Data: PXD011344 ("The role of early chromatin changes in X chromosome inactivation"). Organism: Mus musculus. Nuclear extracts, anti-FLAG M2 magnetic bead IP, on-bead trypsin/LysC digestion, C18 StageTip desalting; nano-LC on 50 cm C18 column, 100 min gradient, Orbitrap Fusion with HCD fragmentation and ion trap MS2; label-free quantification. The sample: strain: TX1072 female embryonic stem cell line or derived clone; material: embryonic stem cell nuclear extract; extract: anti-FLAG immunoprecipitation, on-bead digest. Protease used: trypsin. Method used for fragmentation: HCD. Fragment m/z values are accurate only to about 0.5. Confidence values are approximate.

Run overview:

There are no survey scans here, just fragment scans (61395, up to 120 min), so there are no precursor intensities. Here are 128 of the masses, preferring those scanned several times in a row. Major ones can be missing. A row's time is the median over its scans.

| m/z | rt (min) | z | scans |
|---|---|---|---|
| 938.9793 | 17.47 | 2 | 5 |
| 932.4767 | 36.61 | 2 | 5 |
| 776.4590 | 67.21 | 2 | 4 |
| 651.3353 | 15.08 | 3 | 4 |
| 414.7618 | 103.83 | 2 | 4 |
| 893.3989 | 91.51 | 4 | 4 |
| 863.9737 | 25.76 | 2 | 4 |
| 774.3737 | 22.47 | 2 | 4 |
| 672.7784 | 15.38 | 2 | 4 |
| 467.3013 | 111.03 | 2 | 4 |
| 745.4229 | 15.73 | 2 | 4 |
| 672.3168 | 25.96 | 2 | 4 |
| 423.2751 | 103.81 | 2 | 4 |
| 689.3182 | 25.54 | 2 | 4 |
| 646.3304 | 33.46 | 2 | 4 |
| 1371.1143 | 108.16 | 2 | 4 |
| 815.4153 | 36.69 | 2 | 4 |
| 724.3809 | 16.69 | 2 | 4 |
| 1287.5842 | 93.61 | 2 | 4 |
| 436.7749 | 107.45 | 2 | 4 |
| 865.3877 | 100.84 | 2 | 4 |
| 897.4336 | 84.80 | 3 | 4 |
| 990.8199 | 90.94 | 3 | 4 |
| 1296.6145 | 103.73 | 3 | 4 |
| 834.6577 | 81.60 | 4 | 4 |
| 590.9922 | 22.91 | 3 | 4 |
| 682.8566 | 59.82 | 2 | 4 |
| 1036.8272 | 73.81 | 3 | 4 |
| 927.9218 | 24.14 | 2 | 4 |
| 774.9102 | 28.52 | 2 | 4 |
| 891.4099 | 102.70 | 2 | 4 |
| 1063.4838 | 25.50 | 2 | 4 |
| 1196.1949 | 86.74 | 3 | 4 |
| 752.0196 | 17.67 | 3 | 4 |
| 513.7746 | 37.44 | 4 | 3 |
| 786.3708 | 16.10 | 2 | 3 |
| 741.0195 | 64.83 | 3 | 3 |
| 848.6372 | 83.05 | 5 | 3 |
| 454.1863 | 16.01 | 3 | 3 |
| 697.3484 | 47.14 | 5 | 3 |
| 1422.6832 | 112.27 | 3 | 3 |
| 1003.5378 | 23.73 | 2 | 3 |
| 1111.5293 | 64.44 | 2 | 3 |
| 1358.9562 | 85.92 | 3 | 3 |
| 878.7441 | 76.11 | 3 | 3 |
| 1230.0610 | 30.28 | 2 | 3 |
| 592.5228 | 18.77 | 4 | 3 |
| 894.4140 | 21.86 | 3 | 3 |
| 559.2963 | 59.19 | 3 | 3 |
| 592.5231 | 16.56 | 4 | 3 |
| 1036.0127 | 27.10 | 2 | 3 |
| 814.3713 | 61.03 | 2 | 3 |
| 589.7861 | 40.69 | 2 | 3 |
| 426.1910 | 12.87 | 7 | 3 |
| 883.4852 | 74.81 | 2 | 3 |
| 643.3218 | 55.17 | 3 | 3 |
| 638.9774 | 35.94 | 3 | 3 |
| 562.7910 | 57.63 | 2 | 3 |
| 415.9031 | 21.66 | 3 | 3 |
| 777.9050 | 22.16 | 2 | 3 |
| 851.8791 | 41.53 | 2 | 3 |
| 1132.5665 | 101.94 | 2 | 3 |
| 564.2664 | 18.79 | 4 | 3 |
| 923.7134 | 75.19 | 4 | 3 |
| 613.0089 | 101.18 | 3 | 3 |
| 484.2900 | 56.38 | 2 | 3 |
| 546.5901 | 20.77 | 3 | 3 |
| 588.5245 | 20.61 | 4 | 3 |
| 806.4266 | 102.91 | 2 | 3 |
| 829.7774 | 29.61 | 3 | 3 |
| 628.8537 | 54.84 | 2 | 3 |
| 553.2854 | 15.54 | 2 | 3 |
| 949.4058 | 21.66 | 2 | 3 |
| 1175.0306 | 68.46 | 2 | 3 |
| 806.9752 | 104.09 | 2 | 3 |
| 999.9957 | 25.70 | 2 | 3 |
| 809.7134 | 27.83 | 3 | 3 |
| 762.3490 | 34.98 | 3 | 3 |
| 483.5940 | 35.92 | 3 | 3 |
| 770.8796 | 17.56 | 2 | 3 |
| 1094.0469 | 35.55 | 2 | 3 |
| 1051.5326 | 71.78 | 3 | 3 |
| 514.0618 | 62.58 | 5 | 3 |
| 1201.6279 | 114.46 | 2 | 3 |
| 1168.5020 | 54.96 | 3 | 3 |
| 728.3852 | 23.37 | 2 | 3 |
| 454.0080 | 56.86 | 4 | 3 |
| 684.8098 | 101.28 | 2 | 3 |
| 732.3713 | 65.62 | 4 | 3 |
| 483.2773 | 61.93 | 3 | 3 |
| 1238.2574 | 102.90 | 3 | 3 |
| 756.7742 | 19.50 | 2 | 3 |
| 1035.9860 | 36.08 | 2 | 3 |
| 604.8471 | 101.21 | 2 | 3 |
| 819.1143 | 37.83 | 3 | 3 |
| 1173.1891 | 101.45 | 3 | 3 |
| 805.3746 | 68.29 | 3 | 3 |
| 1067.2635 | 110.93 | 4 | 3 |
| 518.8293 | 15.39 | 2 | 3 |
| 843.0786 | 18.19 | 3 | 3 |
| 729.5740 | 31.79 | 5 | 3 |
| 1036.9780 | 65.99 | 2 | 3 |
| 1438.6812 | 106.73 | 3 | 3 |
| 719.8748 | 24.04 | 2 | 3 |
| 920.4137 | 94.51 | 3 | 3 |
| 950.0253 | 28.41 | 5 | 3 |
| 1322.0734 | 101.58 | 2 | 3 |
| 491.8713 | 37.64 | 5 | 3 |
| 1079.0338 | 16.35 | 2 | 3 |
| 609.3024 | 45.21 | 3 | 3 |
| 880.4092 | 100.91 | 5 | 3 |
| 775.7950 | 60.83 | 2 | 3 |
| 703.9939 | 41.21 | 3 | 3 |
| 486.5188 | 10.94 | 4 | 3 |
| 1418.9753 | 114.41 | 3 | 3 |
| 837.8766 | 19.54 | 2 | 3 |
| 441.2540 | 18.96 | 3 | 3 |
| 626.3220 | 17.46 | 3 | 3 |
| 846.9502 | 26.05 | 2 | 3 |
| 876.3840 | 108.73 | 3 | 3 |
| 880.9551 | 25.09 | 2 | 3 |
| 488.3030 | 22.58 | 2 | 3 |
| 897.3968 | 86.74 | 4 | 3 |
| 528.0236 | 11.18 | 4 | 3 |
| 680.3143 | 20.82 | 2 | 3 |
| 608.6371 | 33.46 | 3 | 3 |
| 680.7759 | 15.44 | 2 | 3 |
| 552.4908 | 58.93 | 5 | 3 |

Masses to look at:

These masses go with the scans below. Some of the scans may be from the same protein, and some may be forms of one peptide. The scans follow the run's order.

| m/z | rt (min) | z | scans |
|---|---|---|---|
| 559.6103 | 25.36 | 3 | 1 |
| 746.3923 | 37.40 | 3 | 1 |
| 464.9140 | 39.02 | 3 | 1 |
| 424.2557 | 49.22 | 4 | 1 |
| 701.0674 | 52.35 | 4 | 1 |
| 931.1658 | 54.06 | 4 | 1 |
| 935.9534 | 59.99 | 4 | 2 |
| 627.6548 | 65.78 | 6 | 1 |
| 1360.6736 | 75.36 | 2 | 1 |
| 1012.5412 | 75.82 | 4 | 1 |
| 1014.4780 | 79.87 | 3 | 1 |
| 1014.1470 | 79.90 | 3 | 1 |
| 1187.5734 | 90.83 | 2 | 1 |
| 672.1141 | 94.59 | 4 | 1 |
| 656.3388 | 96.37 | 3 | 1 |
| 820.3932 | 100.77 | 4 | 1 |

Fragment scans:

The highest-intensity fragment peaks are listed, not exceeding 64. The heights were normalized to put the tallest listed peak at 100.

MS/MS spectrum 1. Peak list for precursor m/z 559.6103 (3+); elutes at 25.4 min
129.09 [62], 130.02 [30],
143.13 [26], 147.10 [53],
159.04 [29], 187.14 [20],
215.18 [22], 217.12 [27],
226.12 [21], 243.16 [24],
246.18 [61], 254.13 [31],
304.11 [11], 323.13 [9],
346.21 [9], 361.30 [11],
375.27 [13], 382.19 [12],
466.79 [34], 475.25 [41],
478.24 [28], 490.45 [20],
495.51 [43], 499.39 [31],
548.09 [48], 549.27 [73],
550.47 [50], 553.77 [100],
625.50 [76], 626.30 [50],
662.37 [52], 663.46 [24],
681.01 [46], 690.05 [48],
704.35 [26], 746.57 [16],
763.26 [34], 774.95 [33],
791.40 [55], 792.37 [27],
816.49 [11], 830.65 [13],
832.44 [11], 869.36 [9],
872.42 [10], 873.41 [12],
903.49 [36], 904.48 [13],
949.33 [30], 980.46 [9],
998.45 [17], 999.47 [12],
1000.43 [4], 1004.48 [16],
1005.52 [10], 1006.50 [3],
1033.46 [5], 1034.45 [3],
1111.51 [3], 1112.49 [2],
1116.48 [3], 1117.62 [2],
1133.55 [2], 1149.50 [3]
Putative IDs: {"QGLETDNKELACEVK": "confident, 99%"}
From: Myosin-10 (Myh10, Q61879)
Annotation:
129.09 [62] <y1-H2O>, 130.02 [30] <?>,
143.13 [26] <?>, 147.10 [53] <y1>,
159.04 [29] <?>, 187.14 [20] <?>,
215.18 [22] <?>, 217.12 [27] <?>,
226.12 [21] <?>, 243.16 [24] <?>,
246.18 [61] <y2>, 254.13 [31] <?>,
304.11 [11] <?>, 323.13 [9] <?>,
346.21 [9] <?>, 361.30 [11] <?>,
375.27 [13] <y3>, 382.19 [12] <?>,
466.79 [34] <?>, 475.25 [41] <?>,
478.24 [28] <y4>, 490.45 [20] <?>,
495.51 [43] <?>, 499.39 [31] <b9-H2O++>,
548.09 [48] <?>, 549.27 [73] <y5>,
550.47 [50] <?>, 553.77 [100] <precursor-H2O+++>,
625.50 [76] <y11++>, 626.30 [50] <?>,
662.37 [52] <y6>, 663.46 [24] <y6 iso1>,
681.01 [46] <?>, 690.05 [48] <y12++>,
704.35 [26] <?>, 746.57 [16] <y13++>,
763.26 [34] <?>, 774.95 [33] <y14++>,
791.40 [55] <y7>, 792.37 [27] <y7 iso1>,
816.49 [11] <?>, 830.65 [13] <?>,
832.44 [11] <?>, 869.36 [9] <b8-NH3>,
872.42 [10] <?>, 873.41 [12] <?>,
903.49 [36] <?>, 904.48 [13] <?>,
949.33 [30] <?>, 980.46 [9] <?>,
998.45 [17] <b9-NH3>, 999.47 [12] <b9-NH3 iso1>,
1000.43 [4] <?>, 1004.48 [16] <?>,
1005.52 [10] <?>, 1006.50 [3] <?>,
1033.46 [5] <y9>, 1034.45 [3] <y9 iso1>,
1111.51 [3] <b10-NH3>, 1112.49 [2] <b10-NH3 iso1>,
1116.48 [3] <?>, 1117.62 [2] <?>,
1133.55 [2] <?>, 1149.50 [3] <?>

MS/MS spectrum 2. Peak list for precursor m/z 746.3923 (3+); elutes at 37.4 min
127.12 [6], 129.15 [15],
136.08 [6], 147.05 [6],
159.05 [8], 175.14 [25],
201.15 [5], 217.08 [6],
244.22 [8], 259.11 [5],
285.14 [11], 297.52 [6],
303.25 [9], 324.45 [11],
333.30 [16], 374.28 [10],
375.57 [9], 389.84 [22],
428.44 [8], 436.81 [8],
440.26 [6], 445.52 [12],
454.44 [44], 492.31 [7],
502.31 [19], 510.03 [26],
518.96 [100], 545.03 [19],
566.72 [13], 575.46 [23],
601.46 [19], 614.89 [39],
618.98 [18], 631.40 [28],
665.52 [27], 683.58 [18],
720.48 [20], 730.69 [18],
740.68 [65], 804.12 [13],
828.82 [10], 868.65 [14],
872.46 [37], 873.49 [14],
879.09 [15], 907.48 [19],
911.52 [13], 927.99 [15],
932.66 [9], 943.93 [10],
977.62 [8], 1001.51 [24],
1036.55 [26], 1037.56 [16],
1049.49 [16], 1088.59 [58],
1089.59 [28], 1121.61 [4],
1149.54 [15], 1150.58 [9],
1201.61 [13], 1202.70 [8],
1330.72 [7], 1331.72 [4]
Putative IDs: {"QRHATALEELSEQLEQAKR": "confident, 99%"}
From: Myosin-10 (Myh10, Q61879)
Annotation:
127.12 [6] <?>, 129.15 [15] <?>,
136.08 [6] <?>, 147.05 [6] <?>,
159.05 [8] <?>, 175.14 [25] <y1>,
201.15 [5] <?>, 217.08 [6] <?>,
244.22 [8] <?>, 259.11 [5] <?>,
285.14 [11] <b2>, 297.52 [6] <?>,
303.25 [9] <y2>, 324.45 [11] <?>,
333.30 [16] <b6++>, 374.28 [10] <y3>,
375.57 [9] <?>, 389.84 [22] <b7++>,
428.44 [8] <?>, 436.81 [8] <y7++>,
440.26 [6] <?>, 445.52 [12] <?>,
454.44 [44] <b8++>, 492.31 [7] <?>,
502.31 [19] <y4>, 510.03 [26] <?>,
518.96 [100] <b9++>, 545.03 [19] <y9++>,
566.72 [13] <?>, 575.46 [23] <b10++>,
601.46 [19] <y10++>, 614.89 [39] <?>,
618.98 [18] <b11++>, 631.40 [28] <y5>,
665.52 [27] <?>, 683.58 [18] <b12++>,
720.48 [20] <?>, 730.69 [18] <y12++>,
740.68 [65] <precursor-H2O+++>, 804.12 [13] <b14++>,
828.82 [10] <?>, 868.65 [14] <b15++>,
872.46 [37] <y7>, 873.49 [14] <y7 iso1>,
879.09 [15] <?>, 907.48 [19] <b8>,
911.52 [13] <?>, 927.99 [15] <?>,
932.66 [9] <b16++>, 943.93 [10] <?>,
977.62 [8] <?>, 1001.51 [24] <y8>,
1036.55 [26] <b9>, 1037.56 [16] <b9 iso1>,
1049.49 [16] <?>, 1088.59 [58] <y9>,
1089.59 [28] <y9 iso1>, 1121.61 [4] <a10>,
1149.54 [15] <b10>, 1150.58 [9] <b10 iso1>,
1201.61 [13] <y10>, 1202.70 [8] <y10 iso1>,
1330.72 [7] <y11>, 1331.72 [4] <y11 iso1>

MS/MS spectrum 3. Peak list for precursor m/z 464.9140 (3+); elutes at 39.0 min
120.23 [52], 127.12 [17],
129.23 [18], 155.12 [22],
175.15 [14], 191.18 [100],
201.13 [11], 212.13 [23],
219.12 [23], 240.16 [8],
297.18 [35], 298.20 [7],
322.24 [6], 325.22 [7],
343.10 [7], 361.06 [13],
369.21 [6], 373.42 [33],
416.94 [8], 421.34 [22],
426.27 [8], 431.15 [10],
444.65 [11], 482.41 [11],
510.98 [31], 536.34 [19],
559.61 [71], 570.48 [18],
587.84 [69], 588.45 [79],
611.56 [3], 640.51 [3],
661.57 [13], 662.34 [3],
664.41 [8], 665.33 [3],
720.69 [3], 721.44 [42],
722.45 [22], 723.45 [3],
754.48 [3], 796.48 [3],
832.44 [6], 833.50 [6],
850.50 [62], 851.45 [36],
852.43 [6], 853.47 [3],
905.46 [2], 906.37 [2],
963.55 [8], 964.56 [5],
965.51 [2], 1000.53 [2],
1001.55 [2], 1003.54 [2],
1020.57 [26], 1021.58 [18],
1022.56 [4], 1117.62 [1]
Putative IDs: {"AFGPGIEGKDVFR": "confident, 99%"}
From: Filamin-B (Flnb, Q80X90)
Annotation:
120.23 [52] <immonium F>, 127.12 [17] <?>,
129.23 [18] <?>, 155.12 [22] <?>,
175.15 [14] <y1>, 191.18 [100] <a2>,
201.13 [11] <b2-H2O>, 212.13 [23] <?>,
219.12 [23] <b2>, 240.16 [8] <?>,
297.18 [35] <?>, 298.20 [7] <?>,
322.24 [6] <y2>, 325.22 [7] <?>,
343.10 [7] <?>, 361.06 [13] <y6++>,
369.21 [6] <?>, 373.42 [33] <y10+++ or b4>,
416.94 [8] <y7-H2O++>, 421.34 [22] <y3>,
426.27 [8] <?>, 431.15 [10] <?>,
444.65 [11] <?>, 482.41 [11] <y8++>,
510.98 [31] <y9++>, 536.34 [19] <y4>,
559.61 [71] <y10++>, 570.48 [18] <?>,
587.84 [69] <y11++>, 588.45 [79] <?>,
611.56 [3] <?>, 640.51 [3] <?>,
661.57 [13] <y12++>, 662.34 [3] <?>,
664.41 [8] <y5>, 665.33 [3] <y5 iso1>,
720.69 [3] <?>, 721.44 [42] <y6>,
722.45 [22] <y6 iso1>, 723.45 [3] <?>,
754.48 [3] <?>, 796.48 [3] <?>,
832.44 [6] <y7-H2O>, 833.50 [6] <?>,
850.50 [62] <y7>, 851.45 [36] <y7 iso1>,
852.43 [6] <?>, 853.47 [3] <?>,
905.46 [2] <?>, 906.37 [2] <?>,
963.55 [8] <y8>, 964.56 [5] <y8 iso1>,
965.51 [2] <?>, 1000.53 [2] <?>,
1001.55 [2] <?>, 1003.54 [2] <y9-NH3>,
1020.57 [26] <y9>, 1021.58 [18] <y9 iso1>,
1022.56 [4] <?>, 1117.62 [1] <y10>

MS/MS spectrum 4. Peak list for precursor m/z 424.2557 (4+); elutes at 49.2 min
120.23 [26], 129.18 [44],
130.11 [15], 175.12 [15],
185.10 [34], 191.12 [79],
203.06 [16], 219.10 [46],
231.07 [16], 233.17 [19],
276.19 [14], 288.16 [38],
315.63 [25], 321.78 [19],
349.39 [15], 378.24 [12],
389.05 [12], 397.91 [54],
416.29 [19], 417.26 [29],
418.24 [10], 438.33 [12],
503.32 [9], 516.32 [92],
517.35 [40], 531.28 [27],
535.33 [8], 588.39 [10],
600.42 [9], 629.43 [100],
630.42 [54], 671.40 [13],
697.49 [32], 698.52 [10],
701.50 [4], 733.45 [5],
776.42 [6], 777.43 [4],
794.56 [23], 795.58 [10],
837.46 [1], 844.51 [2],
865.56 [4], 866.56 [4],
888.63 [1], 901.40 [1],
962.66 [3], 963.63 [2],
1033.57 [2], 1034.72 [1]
Putative IDs: {"KSYGVKTVPSLVFIR": "confident, 99%"}
From: U-theraphotoxin-Pv28a (Pv_sp_8942.t1, A0A9Y0D7D0)
Annotation:
120.23 [26] <immonium F>, 129.18 [44] <?>,
130.11 [15] <?>, 175.12 [15] <y1>,
185.10 [34] <?>, 191.12 [79] <?>,
203.06 [16] <?>, 219.10 [46] <b4++>,
231.07 [16] <?>, 233.17 [19] <?>,
276.19 [14] <?>, 288.16 [38] <y2>,
315.63 [25] <?>, 321.78 [19] <?>,
349.39 [15] <?>, 378.24 [12] <?>,
389.05 [12] <?>, 397.91 [54] <?>,
416.29 [19] <y7++>, 417.26 [29] <y3-H2O>,
418.24 [10] <y3-H2O iso1>, 438.33 [12] <?>,
503.32 [9] <?>, 516.32 [92] <y9++ or y4-H2O>,
517.35 [40] <?>, 531.28 [27] <?>,
535.33 [8] <b5>, 588.39 [10] <?>,
600.42 [9] <?>, 629.43 [100] <y5-H2O>,
630.42 [54] <?>, 671.40 [13] <?>,
697.49 [32] <?>, 698.52 [10] <?>,
701.50 [4] <?>, 733.45 [5] <?>,
776.42 [6] <?>, 777.43 [4] <?>,
794.56 [23] <?>, 795.58 [10] <?>,
837.46 [1] <?>, 844.51 [2] <?>,
865.56 [4] <?>, 866.56 [4] <?>,
888.63 [1] <?>, 901.40 [1] <?>,
962.66 [3] <?>, 963.63 [2] <?>,
1033.57 [2] <?>, 1034.72 [1] <?>

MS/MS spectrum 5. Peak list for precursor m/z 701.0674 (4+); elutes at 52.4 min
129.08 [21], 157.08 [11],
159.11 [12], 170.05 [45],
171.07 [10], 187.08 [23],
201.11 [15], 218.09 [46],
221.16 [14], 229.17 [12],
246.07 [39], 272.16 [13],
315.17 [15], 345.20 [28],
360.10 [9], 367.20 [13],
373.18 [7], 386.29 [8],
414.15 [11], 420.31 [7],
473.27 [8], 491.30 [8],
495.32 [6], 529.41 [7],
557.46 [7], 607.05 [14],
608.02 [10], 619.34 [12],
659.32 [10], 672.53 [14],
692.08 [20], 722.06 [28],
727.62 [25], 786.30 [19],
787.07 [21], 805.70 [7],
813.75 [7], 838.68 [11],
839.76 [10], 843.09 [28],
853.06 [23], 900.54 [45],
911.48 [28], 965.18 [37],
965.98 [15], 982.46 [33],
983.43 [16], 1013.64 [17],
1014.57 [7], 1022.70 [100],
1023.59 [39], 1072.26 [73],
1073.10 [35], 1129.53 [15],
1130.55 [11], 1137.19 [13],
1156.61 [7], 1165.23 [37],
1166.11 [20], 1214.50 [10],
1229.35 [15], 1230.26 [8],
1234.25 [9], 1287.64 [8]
Putative IDs: {"NMVGAGEVDEDLEVETKEECEKYGK": "confident, 99%"}
From: Splicing factor 45 (Rbm17, Q8JZX4)
Annotation:
129.08 [21] <y1-H2O>, 157.08 [11] <?>,
159.11 [12] <?>, 170.05 [45] <?>,
171.07 [10] <?>, 187.08 [23] <y2-NH3>,
201.11 [15] <?>, 218.09 [46] <a2>,
221.16 [14] <?>, 229.17 [12] <b2-NH3>,
246.07 [39] <b2>, 272.16 [13] <?>,
315.17 [15] <?>, 345.20 [28] <b3>,
360.10 [9] <?>, 367.20 [13] <y3>,
373.18 [7] <?>, 386.29 [8] <?>,
414.15 [11] <?>, 420.31 [7] <?>,
473.27 [8] <b5>, 491.30 [8] <?>,
495.32 [6] <y4>, 529.41 [7] <?>,
557.46 [7] <y9++>, 607.05 [14] <?>,
608.02 [10] <?>, 619.34 [12] <?>,
659.32 [10] <b7>, 672.53 [14] <y11++>,
692.08 [20] <?>, 722.06 [28] <y12++>,
727.62 [25] <?>, 786.30 [19] <y13++>,
787.07 [21] <?>, 805.70 [7] <?>,
813.75 [7] <?>, 838.68 [11] <?>,
839.76 [10] <?>, 843.09 [28] <y14++>,
853.06 [23] <y23+++>, 900.54 [45] <y15++>,
911.48 [28] <?>, 965.18 [37] <y16++>,
965.98 [15] <?>, 982.46 [33] <?>,
983.43 [16] <?>, 1013.64 [17] <y17-H2O++>,
1014.57 [7] <?>, 1022.70 [100] <y17++>,
1023.59 [39] <?>, 1072.26 [73] <y18++>,
1073.10 [35] <?>, 1129.53 [15] <?>,
1130.55 [11] <?>, 1137.19 [13] <?>,
1156.61 [7] <?>, 1165.23 [37] <y20++>,
1166.11 [20] <?>, 1214.50 [10] <y10>,
1229.35 [15] <y22++>, 1230.26 [8] <?>,
1234.25 [9] <?>, 1287.64 [8] <?>

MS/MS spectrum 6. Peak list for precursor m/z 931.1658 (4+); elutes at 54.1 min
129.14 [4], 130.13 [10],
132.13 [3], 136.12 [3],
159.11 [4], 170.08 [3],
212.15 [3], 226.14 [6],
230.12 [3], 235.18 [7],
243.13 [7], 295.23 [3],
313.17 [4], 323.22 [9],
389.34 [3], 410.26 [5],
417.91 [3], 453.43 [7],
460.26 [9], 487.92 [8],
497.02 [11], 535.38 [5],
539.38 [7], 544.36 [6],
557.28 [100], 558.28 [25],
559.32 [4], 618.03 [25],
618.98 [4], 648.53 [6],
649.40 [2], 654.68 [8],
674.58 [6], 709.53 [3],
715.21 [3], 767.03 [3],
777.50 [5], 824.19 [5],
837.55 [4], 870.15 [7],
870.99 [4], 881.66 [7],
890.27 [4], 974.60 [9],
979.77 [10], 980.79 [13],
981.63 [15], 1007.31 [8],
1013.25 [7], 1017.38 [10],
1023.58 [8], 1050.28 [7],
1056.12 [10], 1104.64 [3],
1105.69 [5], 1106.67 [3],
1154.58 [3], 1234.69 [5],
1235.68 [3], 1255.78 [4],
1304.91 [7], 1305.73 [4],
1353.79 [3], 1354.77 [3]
Putative IDs: {"RQLHIEGASLELS[+79.9663]DDDTESKTSDVNDTQPPQSE": "possible, 45%", "RQLHIEGASLELSDDDTES[+79.9663]KTSDVNDTQPPQSE": "unlikely, 20%", "RQLHIEGASLELSDDDT[+79.9663]ESKTSDVNDTQPPQSE": "unlikely, 10%", "RQLHIEGASLELSDDDTESKTS[+79.9663]DVNDTQPPQSE": "unlikely, 10%"}
Localization is not certain.
From: Myosin-10 (Myh10, Q61879)
Annotation (first sequence):
129.14 [4] <a1>, 130.13 [10] <y1-H2O>,
132.13 [3] <?>, 136.12 [3] <?>,
159.11 [4] <?>, 170.08 [3] <?>,
212.15 [3] <?>, 226.14 [6] <?>,
230.12 [3] <?>, 235.18 [7] <y2>,
243.13 [7] <?>, 295.23 [3] <?>,
313.17 [4] <?>, 323.22 [9] <?>,
389.34 [3] <b6++>, 410.26 [5] <?>,
417.91 [3] <b7++>, 453.43 [7] <b8++>,
460.26 [9] <y4>, 487.92 [8] <b9-H2O++>,
497.02 [11] <b9++>, 535.38 [5] <b4>,
539.38 [7] <y5-H2O>, 544.36 [6] <?>,
557.28 [100] <y5>, 558.28 [25] <y5 iso1>,
559.32 [4] <?>, 618.03 [25] <b11++>,
618.98 [4] <?>, 648.53 [6] <b5>,
649.40 [2] <b5 iso1>, 654.68 [8] <?>,
674.58 [6] <b12++>, 709.53 [3] <?>,
715.21 [3] <?>, 767.03 [3] <?>,
777.50 [5] <b6>, 824.19 [5] <b15-H3PO4++>,
837.55 [4] <?>, 870.15 [7] <?>,
870.99 [4] <?>, 881.66 [7] <?>,
890.27 [4] <?>, 974.60 [9] <b9-H2O>,
979.77 [10] <b26+++>, 980.79 [13] <?>,
981.63 [15] <?>, 1007.31 [8] <b27-H2O+++>,
1013.25 [7] <?>, 1017.38 [10] <?>,
1023.58 [8] <b28-H3PO4+++>, 1050.28 [7] <?>,
1056.12 [10] <b28+++>, 1104.64 [3] <?>,
1105.69 [5] <b10>, 1106.67 [3] <b10 iso1>,
1154.58 [3] <b21-H3PO4++>, 1234.69 [5] <b11>,
1235.68 [3] <b11 iso1>, 1255.78 [4] <b23-H3PO4++>,
1304.91 [7] <?>, 1305.73 [4] <?>,
1353.79 [3] <?>, 1354.77 [3] <?>

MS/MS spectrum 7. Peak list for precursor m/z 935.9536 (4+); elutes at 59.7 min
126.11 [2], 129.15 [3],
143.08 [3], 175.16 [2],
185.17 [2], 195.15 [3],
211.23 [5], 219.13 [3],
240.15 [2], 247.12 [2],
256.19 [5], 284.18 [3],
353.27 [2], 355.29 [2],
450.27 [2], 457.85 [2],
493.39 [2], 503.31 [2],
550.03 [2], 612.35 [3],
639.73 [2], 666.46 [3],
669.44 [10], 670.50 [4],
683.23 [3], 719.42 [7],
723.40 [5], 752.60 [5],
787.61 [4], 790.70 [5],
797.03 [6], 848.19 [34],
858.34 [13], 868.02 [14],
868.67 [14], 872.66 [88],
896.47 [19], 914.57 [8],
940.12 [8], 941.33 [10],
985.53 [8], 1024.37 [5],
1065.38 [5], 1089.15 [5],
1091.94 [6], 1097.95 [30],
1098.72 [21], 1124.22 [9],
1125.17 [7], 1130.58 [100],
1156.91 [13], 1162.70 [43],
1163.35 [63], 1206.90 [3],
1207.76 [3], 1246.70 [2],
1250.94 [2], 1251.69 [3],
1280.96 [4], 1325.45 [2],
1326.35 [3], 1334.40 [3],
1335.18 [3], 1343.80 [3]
Putative IDs: {"AAIPPPVYEEPDRPRS[+79.9663]PTGPSNSFLANMGGTVAHK": "possible, 50%", "AAIPPPVY[+79.9663]EEPDRPRSPTGPSNSFLANMGGTVAHK": "unlikely, 15%", "AAIPPPVYEEPDRPRSPTGPS[+79.9663]NSFLANMGGTVAHK": "unlikely, 10%", "AAIPPPVYEEPDRPRSPTGPSNS[+79.9663]FLANMGGTVAHK": "unlikely, 5%", "something unlisted": "unlikely, 20%"}
Localization is not certain.
From: Splicing factor 45 (Rbm17, Q8JZX4)
Annotation (first sequence):
126.11 [2] <?>, 129.15 [3] <?>,
143.08 [3] <b2>, 175.16 [2] <?>,
185.17 [2] <?>, 195.15 [3] <?>,
211.23 [5] <?>, 219.13 [3] <?>,
240.15 [2] <?>, 247.12 [2] <?>,
256.19 [5] <b3>, 284.18 [3] <y2>,
353.27 [2] <b4>, 355.29 [2] <y3>,
450.27 [2] <b5>, 457.85 [2] <y9++>,
493.39 [2] <y10++>, 503.31 [2] <?>,
550.03 [2] <?>, 612.35 [3] <y6>,
639.73 [2] <?>, 666.46 [3] <?>,
669.44 [10] <y7>, 670.50 [4] <y7 iso1>,
683.23 [3] <?>, 719.42 [7] <?>,
723.40 [5] <?>, 752.60 [5] <?>,
787.61 [4] <?>, 790.70 [5] <?>,
797.03 [6] <?>, 848.19 [34] <?>,
858.34 [13] <?>, 868.02 [14] <?>,
868.67 [14] <?>, 872.66 [88] <?>,
896.47 [19] <y9-H2O>, 914.57 [8] <y9>,
940.12 [8] <?>, 941.33 [10] <?>,
985.53 [8] <y10>, 1024.37 [5] <?>,
1065.38 [5] <?>, 1089.15 [5] <?>,
1091.94 [6] <?>, 1097.95 [30] <y30+++ or y31-H3PO4+++>,
1098.72 [21] <?>, 1124.22 [9] <?>,
1125.17 [7] <?>, 1130.58 [100] <y31+++>,
1156.91 [13] <?>, 1162.70 [43] <y32+++>,
1163.35 [63] <?>, 1206.90 [3] <?>,
1207.76 [3] <?>, 1246.70 [2] <?>,
1250.94 [2] <?>, 1251.69 [3] <?>,
1280.96 [4] <?>, 1325.45 [2] <?>,
1326.35 [3] <?>, 1334.40 [3] <?>,
1335.18 [3] <?>, 1343.80 [3] <?>

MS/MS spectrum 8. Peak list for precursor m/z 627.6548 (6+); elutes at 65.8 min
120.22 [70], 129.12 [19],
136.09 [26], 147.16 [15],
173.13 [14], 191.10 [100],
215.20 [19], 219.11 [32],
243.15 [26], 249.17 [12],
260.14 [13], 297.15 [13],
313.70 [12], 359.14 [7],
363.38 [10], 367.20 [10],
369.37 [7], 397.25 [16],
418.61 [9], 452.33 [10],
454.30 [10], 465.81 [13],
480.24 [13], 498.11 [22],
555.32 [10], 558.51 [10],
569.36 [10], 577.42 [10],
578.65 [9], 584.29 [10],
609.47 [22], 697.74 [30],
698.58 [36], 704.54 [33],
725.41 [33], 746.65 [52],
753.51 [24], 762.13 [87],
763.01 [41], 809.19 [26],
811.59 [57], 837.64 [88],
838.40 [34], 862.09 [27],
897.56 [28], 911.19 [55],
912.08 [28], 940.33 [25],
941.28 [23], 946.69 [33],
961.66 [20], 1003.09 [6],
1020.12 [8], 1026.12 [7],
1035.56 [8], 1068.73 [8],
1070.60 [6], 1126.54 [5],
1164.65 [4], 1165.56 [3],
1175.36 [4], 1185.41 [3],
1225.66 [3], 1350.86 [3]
Putative IDs: {"AFGPGIEGKDVFREATTDFTVDSRPLTQVGGDHIK": "confident, 99%"}
From: Filamin-B (Flnb, Q80X90)
Annotation:
120.22 [70] <immonium F>, 129.12 [19] <y1-H2O>,
136.09 [26] <?>, 147.16 [15] <y1>,
173.13 [14] <?>, 191.10 [100] <a2>,
215.20 [19] <?>, 219.11 [32] <b2>,
243.15 [26] <y2-NH3>, 249.17 [12] <?>,
260.14 [13] <y2>, 297.15 [13] <?>,
313.70 [12] <y6++>, 359.14 [7] <?>,
363.38 [10] <y7++>, 367.20 [10] <?>,
369.37 [7] <?>, 397.25 [16] <y3>,
418.61 [9] <?>, 452.33 [10] <?>,
454.30 [10] <?>, 465.81 [13] <?>,
480.24 [13] <?>, 498.11 [22] <?>,
555.32 [10] <?>, 558.51 [10] <?>,
569.36 [10] <y5>, 577.42 [10] <?>,
578.65 [9] <?>, 584.29 [10] <?>,
609.47 [22] <?>, 697.74 [30] <?>,
698.58 [36] <?>, 704.54 [33] <y13++>,
725.41 [33] <y7>, 746.65 [52] <?>,
753.51 [24] <y21+++>, 762.13 [87] <y14++>,
763.01 [41] <?>, 809.19 [26] <?>,
811.59 [57] <y15++>, 837.64 [88] <?>,
838.40 [34] <?>, 862.09 [27] <y16++>,
897.56 [28] <y24+++>, 911.19 [55] <?>,
912.08 [28] <?>, 940.33 [25] <?>,
941.28 [23] <?>, 946.69 [33] <b18++>,
961.66 [20] <?>, 1003.09 [6] <?>,
1020.12 [8] <b19++>, 1026.12 [7] <?>,
1035.56 [8] <?>, 1068.73 [8] <?>,
1070.60 [6] <b20++>, 1126.54 [5] <?>,
1164.65 [4] <y11>, 1165.56 [3] <y11 iso1>,
1175.36 [4] <?>, 1185.41 [3] <?>,
1225.66 [3] <?>, 1350.86 [3] <?>

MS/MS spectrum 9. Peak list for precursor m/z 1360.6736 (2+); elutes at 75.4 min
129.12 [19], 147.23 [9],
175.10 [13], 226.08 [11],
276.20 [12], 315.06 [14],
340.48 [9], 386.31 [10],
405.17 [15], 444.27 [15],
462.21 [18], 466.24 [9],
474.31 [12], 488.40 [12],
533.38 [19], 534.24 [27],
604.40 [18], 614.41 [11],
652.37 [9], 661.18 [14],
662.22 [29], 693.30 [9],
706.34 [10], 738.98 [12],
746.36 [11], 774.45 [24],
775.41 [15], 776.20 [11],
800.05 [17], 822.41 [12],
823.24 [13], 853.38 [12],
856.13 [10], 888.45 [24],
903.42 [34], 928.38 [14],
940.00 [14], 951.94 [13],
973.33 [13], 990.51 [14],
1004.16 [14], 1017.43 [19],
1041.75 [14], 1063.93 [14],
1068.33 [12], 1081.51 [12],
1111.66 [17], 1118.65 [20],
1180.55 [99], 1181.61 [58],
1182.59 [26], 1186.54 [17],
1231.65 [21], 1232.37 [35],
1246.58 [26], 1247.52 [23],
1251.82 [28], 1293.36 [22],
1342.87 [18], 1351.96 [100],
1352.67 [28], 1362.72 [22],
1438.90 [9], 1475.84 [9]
Putative IDs: {"FAKDAAGLESQLQDTQELLQEETR": "confident, 99%"}
From: Myosin-10 (Myh10, Q61879)
Annotation:
129.12 [19] <?>, 147.23 [9] <?>,
175.10 [13] <y1>, 226.08 [11] <?>,
276.20 [12] <y2>, 315.06 [14] <?>,
340.48 [9] <?>, 386.31 [10] <?>,
405.17 [15] <y3>, 444.27 [15] <b4-H2O>,
462.21 [18] <b4>, 466.24 [9] <?>,
474.31 [12] <?>, 488.40 [12] <?>,
533.38 [19] <b5>, 534.24 [27] <y4>,
604.40 [18] <b6>, 614.41 [11] <?>,
652.37 [9] <?>, 661.18 [14] <b7>,
662.22 [29] <y5>, 693.30 [9] <?>,
706.34 [10] <?>, 738.98 [12] <?>,
746.36 [11] <a8>, 774.45 [24] <b8>,
775.41 [15] <y6>, 776.20 [11] <?>,
800.05 [17] <?>, 822.41 [12] <?>,
823.24 [13] <?>, 853.38 [12] <?>,
856.13 [10] <?>, 888.45 [24] <y7>,
903.42 [34] <b9>, 928.38 [14] <?>,
940.00 [14] <?>, 951.94 [13] <?>,
973.33 [13] <?>, 990.51 [14] <b10>,
1004.16 [14] <?>, 1017.43 [19] <y8>,
1041.75 [14] <?>, 1063.93 [14] <?>,
1068.33 [12] <?>, 1081.51 [12] <?>,
1111.66 [17] <?>, 1118.65 [20] <b11>,
1180.55 [99] <?>, 1181.61 [58] <?>,
1182.59 [26] <?>, 1186.54 [17] <?>,
1231.65 [21] <b12>, 1232.37 [35] <?>,
1246.58 [26] <y10>, 1247.52 [23] <y10 iso1>,
1251.82 [28] <y22++>, 1293.36 [22] <?>,
1342.87 [18] <?>, 1351.96 [100] <precursor-H2O++>,
1352.67 [28] <?>, 1362.72 [22] <?>,
1438.90 [9] <?>, 1475.84 [9] <?>

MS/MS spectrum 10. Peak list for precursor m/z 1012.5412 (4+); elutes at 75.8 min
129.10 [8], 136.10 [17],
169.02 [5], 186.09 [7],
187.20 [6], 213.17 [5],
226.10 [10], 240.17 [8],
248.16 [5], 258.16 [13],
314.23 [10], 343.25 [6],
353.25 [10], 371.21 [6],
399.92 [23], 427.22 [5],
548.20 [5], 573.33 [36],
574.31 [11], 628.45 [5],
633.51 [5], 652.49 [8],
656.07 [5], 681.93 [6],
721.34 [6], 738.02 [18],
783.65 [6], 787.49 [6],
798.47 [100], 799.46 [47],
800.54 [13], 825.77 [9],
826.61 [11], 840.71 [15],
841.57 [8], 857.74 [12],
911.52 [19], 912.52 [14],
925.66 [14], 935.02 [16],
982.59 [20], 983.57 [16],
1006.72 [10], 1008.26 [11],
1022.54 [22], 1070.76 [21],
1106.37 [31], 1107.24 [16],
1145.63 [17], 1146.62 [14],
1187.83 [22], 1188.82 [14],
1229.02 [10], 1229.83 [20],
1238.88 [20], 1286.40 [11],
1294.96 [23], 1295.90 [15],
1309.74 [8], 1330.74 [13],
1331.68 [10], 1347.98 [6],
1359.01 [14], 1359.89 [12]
Putative IDs: {"GVTIPYRPKPSSSPVIFAGGQAYTIQGQYAIPQPDLTK via the M+1 peak": "probable, 90%"}
From: Isoform 2 of Poly(rC)-binding protein 2 (Pcbp2, Q61990-2)
Annotation:
129.10 [8] <?>, 136.10 [17] <immonium Y>,
169.02 [5] <?>, 186.09 [7] <b4++>,
187.20 [6] <?>, 213.17 [5] <?>,
226.10 [10] <?>, 240.17 [8] <b3-H2O>,
248.16 [5] <y2>, 258.16 [13] <b3>,
314.23 [10] <?>, 343.25 [6] <?>,
353.25 [10] <b4-H2O>, 371.21 [6] <b4>,
399.92 [23] <y7++>, 427.22 [5] <?>,
548.20 [5] <?>, 573.33 [36] <y5>,
574.31 [11] <y5 iso1>, 628.45 [5] <?>,
633.51 [5] <?>, 652.49 [8] <b19+++>,
656.07 [5] <?>, 681.93 [6] <?>,
721.34 [6] <?>, 738.02 [18] <b22+++>,
783.65 [6] <?>, 787.49 [6] <b7>,
798.47 [100] <y7>, 799.46 [47] <y7 iso1>,
800.54 [13] <?>, 825.77 [9] <?>,
826.61 [11] <?>, 840.71 [15] <b16++>,
841.57 [8] <?>, 857.74 [12] <?>,
911.52 [19] <y8>, 912.52 [14] <y8 iso1>,
925.66 [14] <?>, 935.02 [16] <?>,
982.59 [20] <y9>, 983.57 [16] <y9 iso1>,
1006.72 [10] <b20++>, 1008.26 [11] <?>,
1022.54 [22] <b29+++>, 1070.76 [21] <b21++>,
1106.37 [31] <b22++>, 1107.24 [16] <?>,
1145.63 [17] <y10>, 1146.62 [14] <y10 iso1>,
1187.83 [22] <b23++>, 1188.82 [14] <?>,
1229.02 [10] <?>, 1229.83 [20] <?>,
1238.88 [20] <?>, 1286.40 [11] <?>,
1294.96 [23] <b25++>, 1295.90 [15] <?>,
1309.74 [8] <?>, 1330.74 [13] <y12>,
1331.68 [10] <y12 iso1>, 1347.98 [6] <?>,
1359.01 [14] <b26++>, 1359.89 [12] <?>

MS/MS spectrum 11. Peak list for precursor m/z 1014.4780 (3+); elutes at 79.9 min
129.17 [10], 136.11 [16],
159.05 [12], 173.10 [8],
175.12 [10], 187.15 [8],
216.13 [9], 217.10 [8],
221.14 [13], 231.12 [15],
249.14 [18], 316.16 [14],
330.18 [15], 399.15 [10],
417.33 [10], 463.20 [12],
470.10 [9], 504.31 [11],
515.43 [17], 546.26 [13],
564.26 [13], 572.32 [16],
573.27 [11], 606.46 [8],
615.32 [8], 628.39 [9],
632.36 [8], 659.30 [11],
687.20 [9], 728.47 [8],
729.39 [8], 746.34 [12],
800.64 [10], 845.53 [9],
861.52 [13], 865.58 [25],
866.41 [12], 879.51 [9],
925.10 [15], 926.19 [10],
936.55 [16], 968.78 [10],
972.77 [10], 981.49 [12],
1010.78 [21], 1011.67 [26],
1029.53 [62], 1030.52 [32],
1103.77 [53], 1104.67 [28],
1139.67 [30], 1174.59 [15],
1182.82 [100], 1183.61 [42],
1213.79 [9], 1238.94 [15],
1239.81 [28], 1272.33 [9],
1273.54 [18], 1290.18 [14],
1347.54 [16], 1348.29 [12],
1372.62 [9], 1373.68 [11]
Putative IDs: {"FTVDTISAGQGDVMVFVEDPEGNKEEAR via the M+1 peak": "possible, 55%", "FTVDTISAGQ[+0.9840]GDVMVFVEDPEGNKEEAR": "unlikely, 25%", "something unlisted": "unlikely, 20%"}
Either deamidation, or the instrument picked a heavier isotope.
From: Filamin-B (Flnb, Q80X90)
Annotation (first sequence):
129.17 [10] <?>, 136.11 [16] <?>,
159.05 [12] <?>, 173.10 [8] <?>,
175.12 [10] <y1>, 187.15 [8] <?>,
216.13 [9] <?>, 217.10 [8] <?>,
221.14 [13] <a2>, 231.12 [15] <b2-H2O>,
249.14 [18] <b2>, 316.16 [14] <?>,
330.18 [15] <b3-H2O>, 399.15 [10] <?>,
417.33 [10] <?>, 463.20 [12] <b4>,
470.10 [9] <?>, 504.31 [11] <y4>,
515.43 [17] <y9++>, 546.26 [13] <b5-H2O>,
564.26 [13] <b5>, 572.32 [16] <?>,
573.27 [11] <?>, 606.46 [8] <?>,
615.32 [8] <y5-NH3>, 628.39 [9] <?>,
632.36 [8] <y5>, 659.30 [11] <b6-H2O>,
687.20 [9] <?>, 728.47 [8] <y6-H2O>,
729.39 [8] <y6-NH3>, 746.34 [12] <y6>,
800.64 [10] <?>, 845.53 [9] <?>,
861.52 [13] <?>, 865.58 [25] <?>,
866.41 [12] <?>, 879.51 [9] <?>,
925.10 [15] <y16++>, 926.19 [10] <?>,
936.55 [16] <?>, 968.78 [10] <?>,
972.77 [10] <?>, 981.49 [12] <?>,
1010.78 [21] <?>, 1011.67 [26] <?>,
1029.53 [62] <y9>, 1030.52 [32] <y9 iso1>,
1103.77 [53] <y20++>, 1104.67 [28] <?>,
1139.67 [30] <?>, 1174.59 [15] <b12-H2O>,
1182.82 [100] <y22++>, 1183.61 [42] <?>,
1213.79 [9] <?>, 1238.94 [15] <?>,
1239.81 [28] <?>, 1272.33 [9] <?>,
1273.54 [18] <y11>, 1290.18 [14] <?>,
1347.54 [16] <y25++>, 1348.29 [12] <?>,
1372.62 [9] <y12>, 1373.68 [11] <?>

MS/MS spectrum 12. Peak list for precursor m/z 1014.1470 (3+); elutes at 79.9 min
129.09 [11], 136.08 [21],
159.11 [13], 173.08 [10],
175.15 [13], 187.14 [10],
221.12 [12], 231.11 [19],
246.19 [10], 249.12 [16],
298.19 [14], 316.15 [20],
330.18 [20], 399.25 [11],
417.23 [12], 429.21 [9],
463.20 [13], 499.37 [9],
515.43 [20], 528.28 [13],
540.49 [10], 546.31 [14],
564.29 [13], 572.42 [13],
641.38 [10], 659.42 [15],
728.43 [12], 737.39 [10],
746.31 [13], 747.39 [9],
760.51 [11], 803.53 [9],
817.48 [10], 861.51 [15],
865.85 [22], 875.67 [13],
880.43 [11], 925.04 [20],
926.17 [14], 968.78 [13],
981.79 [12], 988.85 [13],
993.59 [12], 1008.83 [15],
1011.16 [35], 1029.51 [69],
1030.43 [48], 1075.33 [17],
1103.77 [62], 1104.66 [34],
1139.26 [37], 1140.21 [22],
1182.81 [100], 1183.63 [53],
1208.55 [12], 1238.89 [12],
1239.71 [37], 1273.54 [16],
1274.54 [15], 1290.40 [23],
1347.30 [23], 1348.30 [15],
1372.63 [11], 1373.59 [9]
Putative IDs: {"FTVDTISAGQGDVMVFVEDPEGNKEEAR": "confident, 99%"}
From: Filamin-B (Flnb, Q80X90)
Annotation:
129.09 [11] <?>, 136.08 [21] <?>,
159.11 [13] <?>, 173.08 [10] <?>,
175.15 [13] <y1>, 187.14 [10] <?>,
221.12 [12] <a2>, 231.11 [19] <b2-H2O>,
246.19 [10] <y2>, 249.12 [16] <b2>,
298.19 [14] <?>, 316.15 [20] <?>,
330.18 [20] <b3-H2O>, 399.25 [11] <?>,
417.23 [12] <?>, 429.21 [9] <?>,
463.20 [13] <b4>, 499.37 [9] <?>,
515.43 [20] <y9++>, 528.28 [13] <?>,
540.49 [10] <y14+++>, 546.31 [14] <b5-H2O>,
564.29 [13] <b5>, 572.42 [13] <?>,
641.38 [10] <?>, 659.42 [15] <b6-H2O>,
728.43 [12] <y6-H2O>, 737.39 [10] <?>,
746.31 [13] <y6>, 747.39 [9] <?>,
760.51 [11] <y13++>, 803.53 [9] <y7>,
817.48 [10] <b8-H2O>, 861.51 [15] <?>,
865.85 [22] <?>, 875.67 [13] <y15++ or b17-H2O++>,
880.43 [11] <?>, 925.04 [20] <y16++>,
926.17 [14] <?>, 968.78 [13] <?>,
981.79 [12] <?>, 988.85 [13] <?>,
993.59 [12] <?>, 1008.83 [15] <?>,
1011.16 [35] <y18++>, 1029.51 [69] <y9>,
1030.43 [48] <y9 iso1>, 1075.33 [17] <y19++>,
1103.77 [62] <y20++>, 1104.66 [34] <?>,
1139.26 [37] <y21++>, 1140.21 [22] <?>,
1182.81 [100] <y22++>, 1183.63 [53] <?>,
1208.55 [12] <?>, 1238.89 [12] <?>,
1239.71 [37] <?>, 1273.54 [16] <y11>,
1274.54 [15] <y11 iso1>, 1290.40 [23] <?>,
1347.30 [23] <y25++>, 1348.30 [15] <?>,
1372.63 [11] <y12>, 1373.59 [9] <y12 iso1>

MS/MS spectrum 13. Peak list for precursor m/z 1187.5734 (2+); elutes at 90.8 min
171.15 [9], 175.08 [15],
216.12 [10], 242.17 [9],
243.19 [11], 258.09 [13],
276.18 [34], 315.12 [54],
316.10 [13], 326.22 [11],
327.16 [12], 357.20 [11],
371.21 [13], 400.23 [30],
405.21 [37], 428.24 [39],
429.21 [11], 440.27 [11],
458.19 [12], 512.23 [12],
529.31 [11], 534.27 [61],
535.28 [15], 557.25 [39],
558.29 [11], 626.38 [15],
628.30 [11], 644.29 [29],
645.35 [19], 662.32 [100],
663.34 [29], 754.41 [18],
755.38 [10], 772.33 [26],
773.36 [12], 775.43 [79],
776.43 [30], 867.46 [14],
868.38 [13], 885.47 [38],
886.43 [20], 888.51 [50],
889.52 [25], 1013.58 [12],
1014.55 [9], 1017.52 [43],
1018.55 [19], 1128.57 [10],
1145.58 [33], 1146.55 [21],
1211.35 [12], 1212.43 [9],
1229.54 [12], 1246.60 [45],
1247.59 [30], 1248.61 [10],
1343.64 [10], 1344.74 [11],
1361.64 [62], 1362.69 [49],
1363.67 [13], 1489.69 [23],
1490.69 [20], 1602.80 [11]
Against scan 9, this peptide measures about 346.20 Da lighter. Shared peaks include scan 9's y2, y3, y4, y5, y6, y7, y8 and y10. Shifted by that mass: scan 9's b6 to 258.09 (b3 here), b7 to 315.12 (b4 here), b8 to 428.24 (b5 here), b9 to 557.25 (b6 here), b10 to 644.29 (b7 here).
Putative IDs: {"DAAGLESQLQDTQELLQEETR": "confident, 99%"}
From: Myosin-10 (Myh10, Q61879)
Annotation:
171.15 [9] <?>, 175.08 [15] <y1>,
216.12 [10] <?>, 242.17 [9] <?>,
243.19 [11] <?>, 258.09 [13] <b3>,
276.18 [34] <y2>, 315.12 [54] <b4>,
316.10 [13] <?>, 326.22 [11] <?>,
327.16 [12] <?>, 357.20 [11] <?>,
371.21 [13] <?>, 400.23 [30] <a5>,
405.21 [37] <y3>, 428.24 [39] <b5>,
429.21 [11] <b5 iso1>, 440.27 [11] <?>,
458.19 [12] <?>, 512.23 [12] <?>,
529.31 [11] <a6>, 534.27 [61] <y4>,
535.28 [15] <y4 iso1>, 557.25 [39] <b6>,
558.29 [11] <b6 iso1>, 626.38 [15] <b7-H2O>,
628.30 [11] <?>, 644.29 [29] <b7>,
645.35 [19] <?>, 662.32 [100] <y5>,
663.34 [29] <y5 iso1>, 754.41 [18] <b8-H2O>,
755.38 [10] <?>, 772.33 [26] <b8>,
773.36 [12] <b8 iso1>, 775.43 [79] <y6>,
776.43 [30] <y6 iso1>, 867.46 [14] <b9-H2O>,
868.38 [13] <?>, 885.47 [38] <b9>,
886.43 [20] <b9 iso1>, 888.51 [50] <y7>,
889.52 [25] <y7 iso1>, 1013.58 [12] <b10>,
1014.55 [9] <b10 iso1>, 1017.52 [43] <y8>,
1018.55 [19] <y8 iso1>, 1128.57 [10] <b11 or y9-NH3>,
1145.58 [33] <y9>, 1146.55 [21] <y9 iso1>,
1211.35 [12] <?>, 1212.43 [9] <?>,
1229.54 [12] <b12>, 1246.60 [45] <y10>,
1247.59 [30] <y10 iso1>, 1248.61 [10] <?>,
1343.64 [10] <y11-H2O>, 1344.74 [11] <?>,
1361.64 [62] <y11>, 1362.69 [49] <y11 iso1>,
1363.67 [13] <?>, 1489.69 [23] <y12>,
1490.69 [20] <y12 iso1>, 1602.80 [11] <y13>

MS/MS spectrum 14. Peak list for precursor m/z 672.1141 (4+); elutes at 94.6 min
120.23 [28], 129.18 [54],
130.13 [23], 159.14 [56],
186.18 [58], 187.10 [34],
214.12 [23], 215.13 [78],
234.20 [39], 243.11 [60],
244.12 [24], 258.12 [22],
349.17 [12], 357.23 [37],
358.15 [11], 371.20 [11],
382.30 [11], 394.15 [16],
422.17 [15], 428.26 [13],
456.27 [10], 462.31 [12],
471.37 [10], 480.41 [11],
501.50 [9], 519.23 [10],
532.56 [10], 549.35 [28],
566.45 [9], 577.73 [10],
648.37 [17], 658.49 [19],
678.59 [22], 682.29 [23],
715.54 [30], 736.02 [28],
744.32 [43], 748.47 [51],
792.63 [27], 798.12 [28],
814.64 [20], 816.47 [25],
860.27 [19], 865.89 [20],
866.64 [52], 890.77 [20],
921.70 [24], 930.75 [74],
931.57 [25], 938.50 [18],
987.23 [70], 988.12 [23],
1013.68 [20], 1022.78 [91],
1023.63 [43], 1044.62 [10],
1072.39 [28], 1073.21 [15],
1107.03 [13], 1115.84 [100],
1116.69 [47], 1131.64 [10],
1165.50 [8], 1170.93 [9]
Putative IDs: {"LENVSVALEFLDHESIKLVSIDSK": "confident, 99%"}
From: Filamin-B (Flnb, Q80X90)
Annotation:
120.23 [28] <immonium F>, 129.18 [54] <y1-H2O>,
130.13 [23] <?>, 159.14 [56] <?>,
186.18 [58] <?>, 187.10 [34] <?>,
214.12 [23] <?>, 215.13 [78] <a2>,
234.20 [39] <y2>, 243.11 [60] <b2>,
244.12 [24] <?>, 258.12 [22] <?>,
349.17 [12] <y3>, 357.23 [37] <b3>,
358.15 [11] <b3 iso1>, 371.20 [11] <?>,
382.30 [11] <?>, 394.15 [16] <?>,
422.17 [15] <?>, 428.26 [13] <a4>,
456.27 [10] <b4>, 462.31 [12] <y4>,
471.37 [10] <?>, 480.41 [11] <?>,
501.50 [9] <?>, 519.23 [10] <?>,
532.56 [10] <?>, 549.35 [28] <y5>,
566.45 [9] <?>, 577.73 [10] <?>,
648.37 [17] <y6>, 658.49 [19] <?>,
678.59 [22] <y12++>, 682.29 [23] <y18+++>,
715.54 [30] <y19+++>, 736.02 [28] <y13++>,
744.32 [43] <y20+++>, 748.47 [51] <?>,
792.63 [27] <y14++>, 798.12 [28] <?>,
814.64 [20] <?>, 816.47 [25] <?>,
860.27 [19] <?>, 865.89 [20] <y15++>,
866.64 [52] <?>, 890.77 [20] <?>,
921.70 [24] <y16-H2O++>, 930.75 [74] <y16++>,
931.57 [25] <?>, 938.50 [18] <b9-NH3>,
987.23 [70] <y17++>, 988.12 [23] <?>,
1013.68 [20] <?>, 1022.78 [91] <y18++>,
1023.63 [43] <?>, 1044.62 [10] <?>,
1072.39 [28] <y19++>, 1073.21 [15] <?>,
1107.03 [13] <?>, 1115.84 [100] <y20++>,
1116.69 [47] <?>, 1131.64 [10] <?>,
1165.50 [8] <y21++>, 1170.93 [9] <?>

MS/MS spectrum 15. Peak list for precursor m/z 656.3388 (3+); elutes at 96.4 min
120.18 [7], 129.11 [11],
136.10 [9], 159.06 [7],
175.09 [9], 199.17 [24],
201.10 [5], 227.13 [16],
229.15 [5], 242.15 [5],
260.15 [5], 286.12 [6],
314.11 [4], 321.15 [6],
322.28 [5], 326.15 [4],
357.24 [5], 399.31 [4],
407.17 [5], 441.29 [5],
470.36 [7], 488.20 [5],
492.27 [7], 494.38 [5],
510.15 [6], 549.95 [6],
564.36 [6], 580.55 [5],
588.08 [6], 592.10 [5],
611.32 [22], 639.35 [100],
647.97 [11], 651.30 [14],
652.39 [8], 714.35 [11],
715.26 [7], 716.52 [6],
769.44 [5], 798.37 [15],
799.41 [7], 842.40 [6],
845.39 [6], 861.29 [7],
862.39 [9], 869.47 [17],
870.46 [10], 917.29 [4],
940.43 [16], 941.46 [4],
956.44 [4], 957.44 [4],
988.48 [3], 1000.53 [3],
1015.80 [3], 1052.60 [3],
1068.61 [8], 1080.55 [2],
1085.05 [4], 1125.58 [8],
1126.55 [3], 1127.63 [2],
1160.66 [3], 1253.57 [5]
Putative IDs: {"IIVADAMQGQAAFSELFR": "confident, 99%"}
From: E3 ubiquitin-protein ligase RNF213 (Rnf213, E9Q555)
Annotation:
120.18 [7] <immonium F>, 129.11 [11] <?>,
136.10 [9] <?>, 159.06 [7] <?>,
175.09 [9] <y1>, 199.17 [24] <a2>,
201.10 [5] <?>, 227.13 [16] <b2>,
229.15 [5] <?>, 242.15 [5] <?>,
260.15 [5] <?>, 286.12 [6] <?>,
314.11 [4] <?>, 321.15 [6] <?>,
322.28 [5] <?>, 326.15 [4] <?>,
357.24 [5] <?>, 399.31 [4] <?>,
407.17 [5] <?>, 441.29 [5] <b9-H2O++>,
470.36 [7] <?>, 488.20 [5] <?>,
492.27 [7] <?>, 494.38 [5] <?>,
510.15 [6] <?>, 549.95 [6] <b11++>,
564.36 [6] <y4>, 580.55 [5] <?>,
588.08 [6] <?>, 592.10 [5] <?>,
611.32 [22] <?>, 639.35 [100] <?>,
647.97 [11] <?>, 651.30 [14] <y5>,
652.39 [8] <y5 iso1>, 714.35 [11] <b7>,
715.26 [7] <?>, 716.52 [6] <?>,
769.44 [5] <?>, 798.37 [15] <y6>,
799.41 [7] <y6 iso1>, 842.40 [6] <b8>,
845.39 [6] <?>, 861.29 [7] <?>,
862.39 [9] <y16-NH3++ or y16-H2O++>, 869.47 [17] <y7>,
870.46 [10] <y7 iso1>, 917.29 [4] <?>,
940.43 [16] <y8>, 941.46 [4] <y8 iso1>,
956.44 [4] <?>, 957.44 [4] <?>,
988.48 [3] <?>, 1000.53 [3] <?>,
1015.80 [3] <?>, 1052.60 [3] <?>,
1068.61 [8] <y9>, 1080.55 [2] <b11-H2O>,
1085.05 [4] <?>, 1125.58 [8] <y10>,
1126.55 [3] <y10 iso1>, 1127.63 [2] <?>,
1160.66 [3] <?>, 1253.57 [5] <y11>

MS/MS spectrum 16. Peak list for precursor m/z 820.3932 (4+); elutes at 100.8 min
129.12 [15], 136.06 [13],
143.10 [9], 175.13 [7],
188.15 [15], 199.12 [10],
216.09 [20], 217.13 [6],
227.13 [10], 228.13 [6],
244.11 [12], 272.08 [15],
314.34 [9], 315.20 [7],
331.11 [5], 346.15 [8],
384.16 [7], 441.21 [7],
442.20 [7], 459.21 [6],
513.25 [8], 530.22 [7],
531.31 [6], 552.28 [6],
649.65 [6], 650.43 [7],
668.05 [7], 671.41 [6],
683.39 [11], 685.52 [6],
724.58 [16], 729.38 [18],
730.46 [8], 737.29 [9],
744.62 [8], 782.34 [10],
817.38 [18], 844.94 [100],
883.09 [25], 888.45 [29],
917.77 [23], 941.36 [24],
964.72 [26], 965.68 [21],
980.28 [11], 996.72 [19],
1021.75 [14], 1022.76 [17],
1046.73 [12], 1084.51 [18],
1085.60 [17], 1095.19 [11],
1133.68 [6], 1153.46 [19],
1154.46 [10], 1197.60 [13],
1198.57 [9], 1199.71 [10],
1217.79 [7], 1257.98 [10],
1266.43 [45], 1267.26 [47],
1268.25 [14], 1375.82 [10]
Putative IDs: {"NTDQASMPENTVAQKLCHLLGMNVMEFTR": "confident, 99%"}
From: Myosin-10 (Myh10, Q61879)
Annotation:
129.12 [15] <?>, 136.06 [13] <?>,
143.10 [9] <?>, 175.13 [7] <y1>,
188.15 [15] <a2>, 199.12 [10] <b2-NH3>,
216.09 [20] <b2>, 217.13 [6] <?>,
227.13 [10] <?>, 228.13 [6] <?>,
244.11 [12] <?>, 272.08 [15] <?>,
314.34 [9] <?>, 315.20 [7] <?>,
331.11 [5] <b3>, 346.15 [8] <?>,
384.16 [7] <?>, 441.21 [7] <b4-H2O>,
442.20 [7] <b4-NH3>, 459.21 [6] <b4>,
513.25 [8] <b5-NH3>, 530.22 [7] <b5>,
531.31 [6] <?>, 552.28 [6] <y4>,
649.65 [6] <?>, 650.43 [7] <?>,
668.05 [7] <?>, 671.41 [6] <?>,
683.39 [11] <y5>, 685.52 [6] <?>,
724.58 [16] <y12++>, 729.38 [18] <?>,
730.46 [8] <?>, 737.29 [9] <?>,
744.62 [8] <b14++>, 782.34 [10] <y6>,
817.38 [18] <a8>, 844.94 [100] <?>,
883.09 [25] <?>, 888.45 [29] <?>,
917.77 [23] <?>, 941.36 [24] <?>,
964.72 [26] <?>, 965.68 [21] <?>,
980.28 [11] <?>, 996.72 [19] <?>,
1021.75 [14] <?>, 1022.76 [17] <?>,
1046.73 [12] <?>, 1084.51 [18] <y9>,
1085.60 [17] <?>, 1095.19 [11] <?>,
1133.68 [6] <?>, 1153.46 [19] <y20++>,
1154.46 [10] <?>, 1197.60 [13] <y10>,
1198.57 [9] <y10 iso1>, 1199.71 [10] <?>,
1217.79 [7] <y21++>, 1257.98 [10] <?>,
1266.43 [45] <y22++>, 1267.26 [47] <?>,
1268.25 [14] <?>, 1375.82 [10] <?>

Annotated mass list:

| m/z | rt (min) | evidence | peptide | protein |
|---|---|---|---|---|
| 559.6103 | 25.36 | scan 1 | QGLETDNKELACEVK | Myh10 |
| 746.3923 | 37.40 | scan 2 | QRHATALEELSEQLEQAKR | Myh10 |
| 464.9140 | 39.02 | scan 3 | AFGPGIEGKDVFR | Flnb |
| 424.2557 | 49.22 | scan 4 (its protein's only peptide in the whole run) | KSYGVKTVPSLVFIR | U-theraphotoxin-Pv28a (A0A9Y0D7D0) (rests on one peptide) |
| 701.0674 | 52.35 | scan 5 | NMVGAGEVDEDLEVETKEECEKYGK | Rbm17 |
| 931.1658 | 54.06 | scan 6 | RQLHIEGASLELS[+79.9663]DDDTESKTSDVNDTQPPQSE (site uncertain) | Myh10 |
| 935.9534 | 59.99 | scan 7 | AAIPPPVYEEPDRPRS[+79.9663]PTGPSNSFLANMGGTVAHK (site uncertain) | Rbm17 |
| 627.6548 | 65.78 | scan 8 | AFGPGIEGKDVFREATTDFTVDSRPLTQVGGDHIK | Flnb |
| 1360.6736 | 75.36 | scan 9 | FAKDAAGLESQLQDTQELLQEETR | Myh10 |
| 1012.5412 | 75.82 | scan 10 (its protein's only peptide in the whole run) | GVTIPYRPKPSSSPVIFAGGQAYTIQGQYAIPQPDLTK via the M+1 peak | Pcbp2 (rests on one peptide) |
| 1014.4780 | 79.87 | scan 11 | FTVDTISAGQGDVMVFVEDPEGNKEEAR via the M+1 peak (uncertain) | Flnb |
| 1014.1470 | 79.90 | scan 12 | FTVDTISAGQGDVMVFVEDPEGNKEEAR | Flnb |
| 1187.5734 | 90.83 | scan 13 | DAAGLESQLQDTQELLQEETR | Myh10 |
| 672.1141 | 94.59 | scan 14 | LENVSVALEFLDHESIKLVSIDSK | Flnb |
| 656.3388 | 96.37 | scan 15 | IIVADAMQGQAAFSELFR | Rnf213 |
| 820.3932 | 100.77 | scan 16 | NTDQASMPENTVAQKLCHLLGMNVMEFTR | Myh10 |

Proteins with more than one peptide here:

- Scans 1, 2, 6, 9, 13 and 16: 6 peptides of Myosin-10 (Myh10, Q61879). These scans cover residues 366-394, 1199-1217, 1227-1241, 1306-1329 and 1944-1976 of its 1976 residues.
- Scans 3, 8, 11, 12 and 14: 4 peptides of Filamin-B (Flnb, Q80X90). These scans cover residues 77-100, 277-304 and 1233-1267 of its 2602 residues.
- Scans 5 and 7: 2 peptides of Splicing factor 45 (Rbm17, Q8JZX4). These scans cover residues 207-241 and 315-339 of its 405 residues.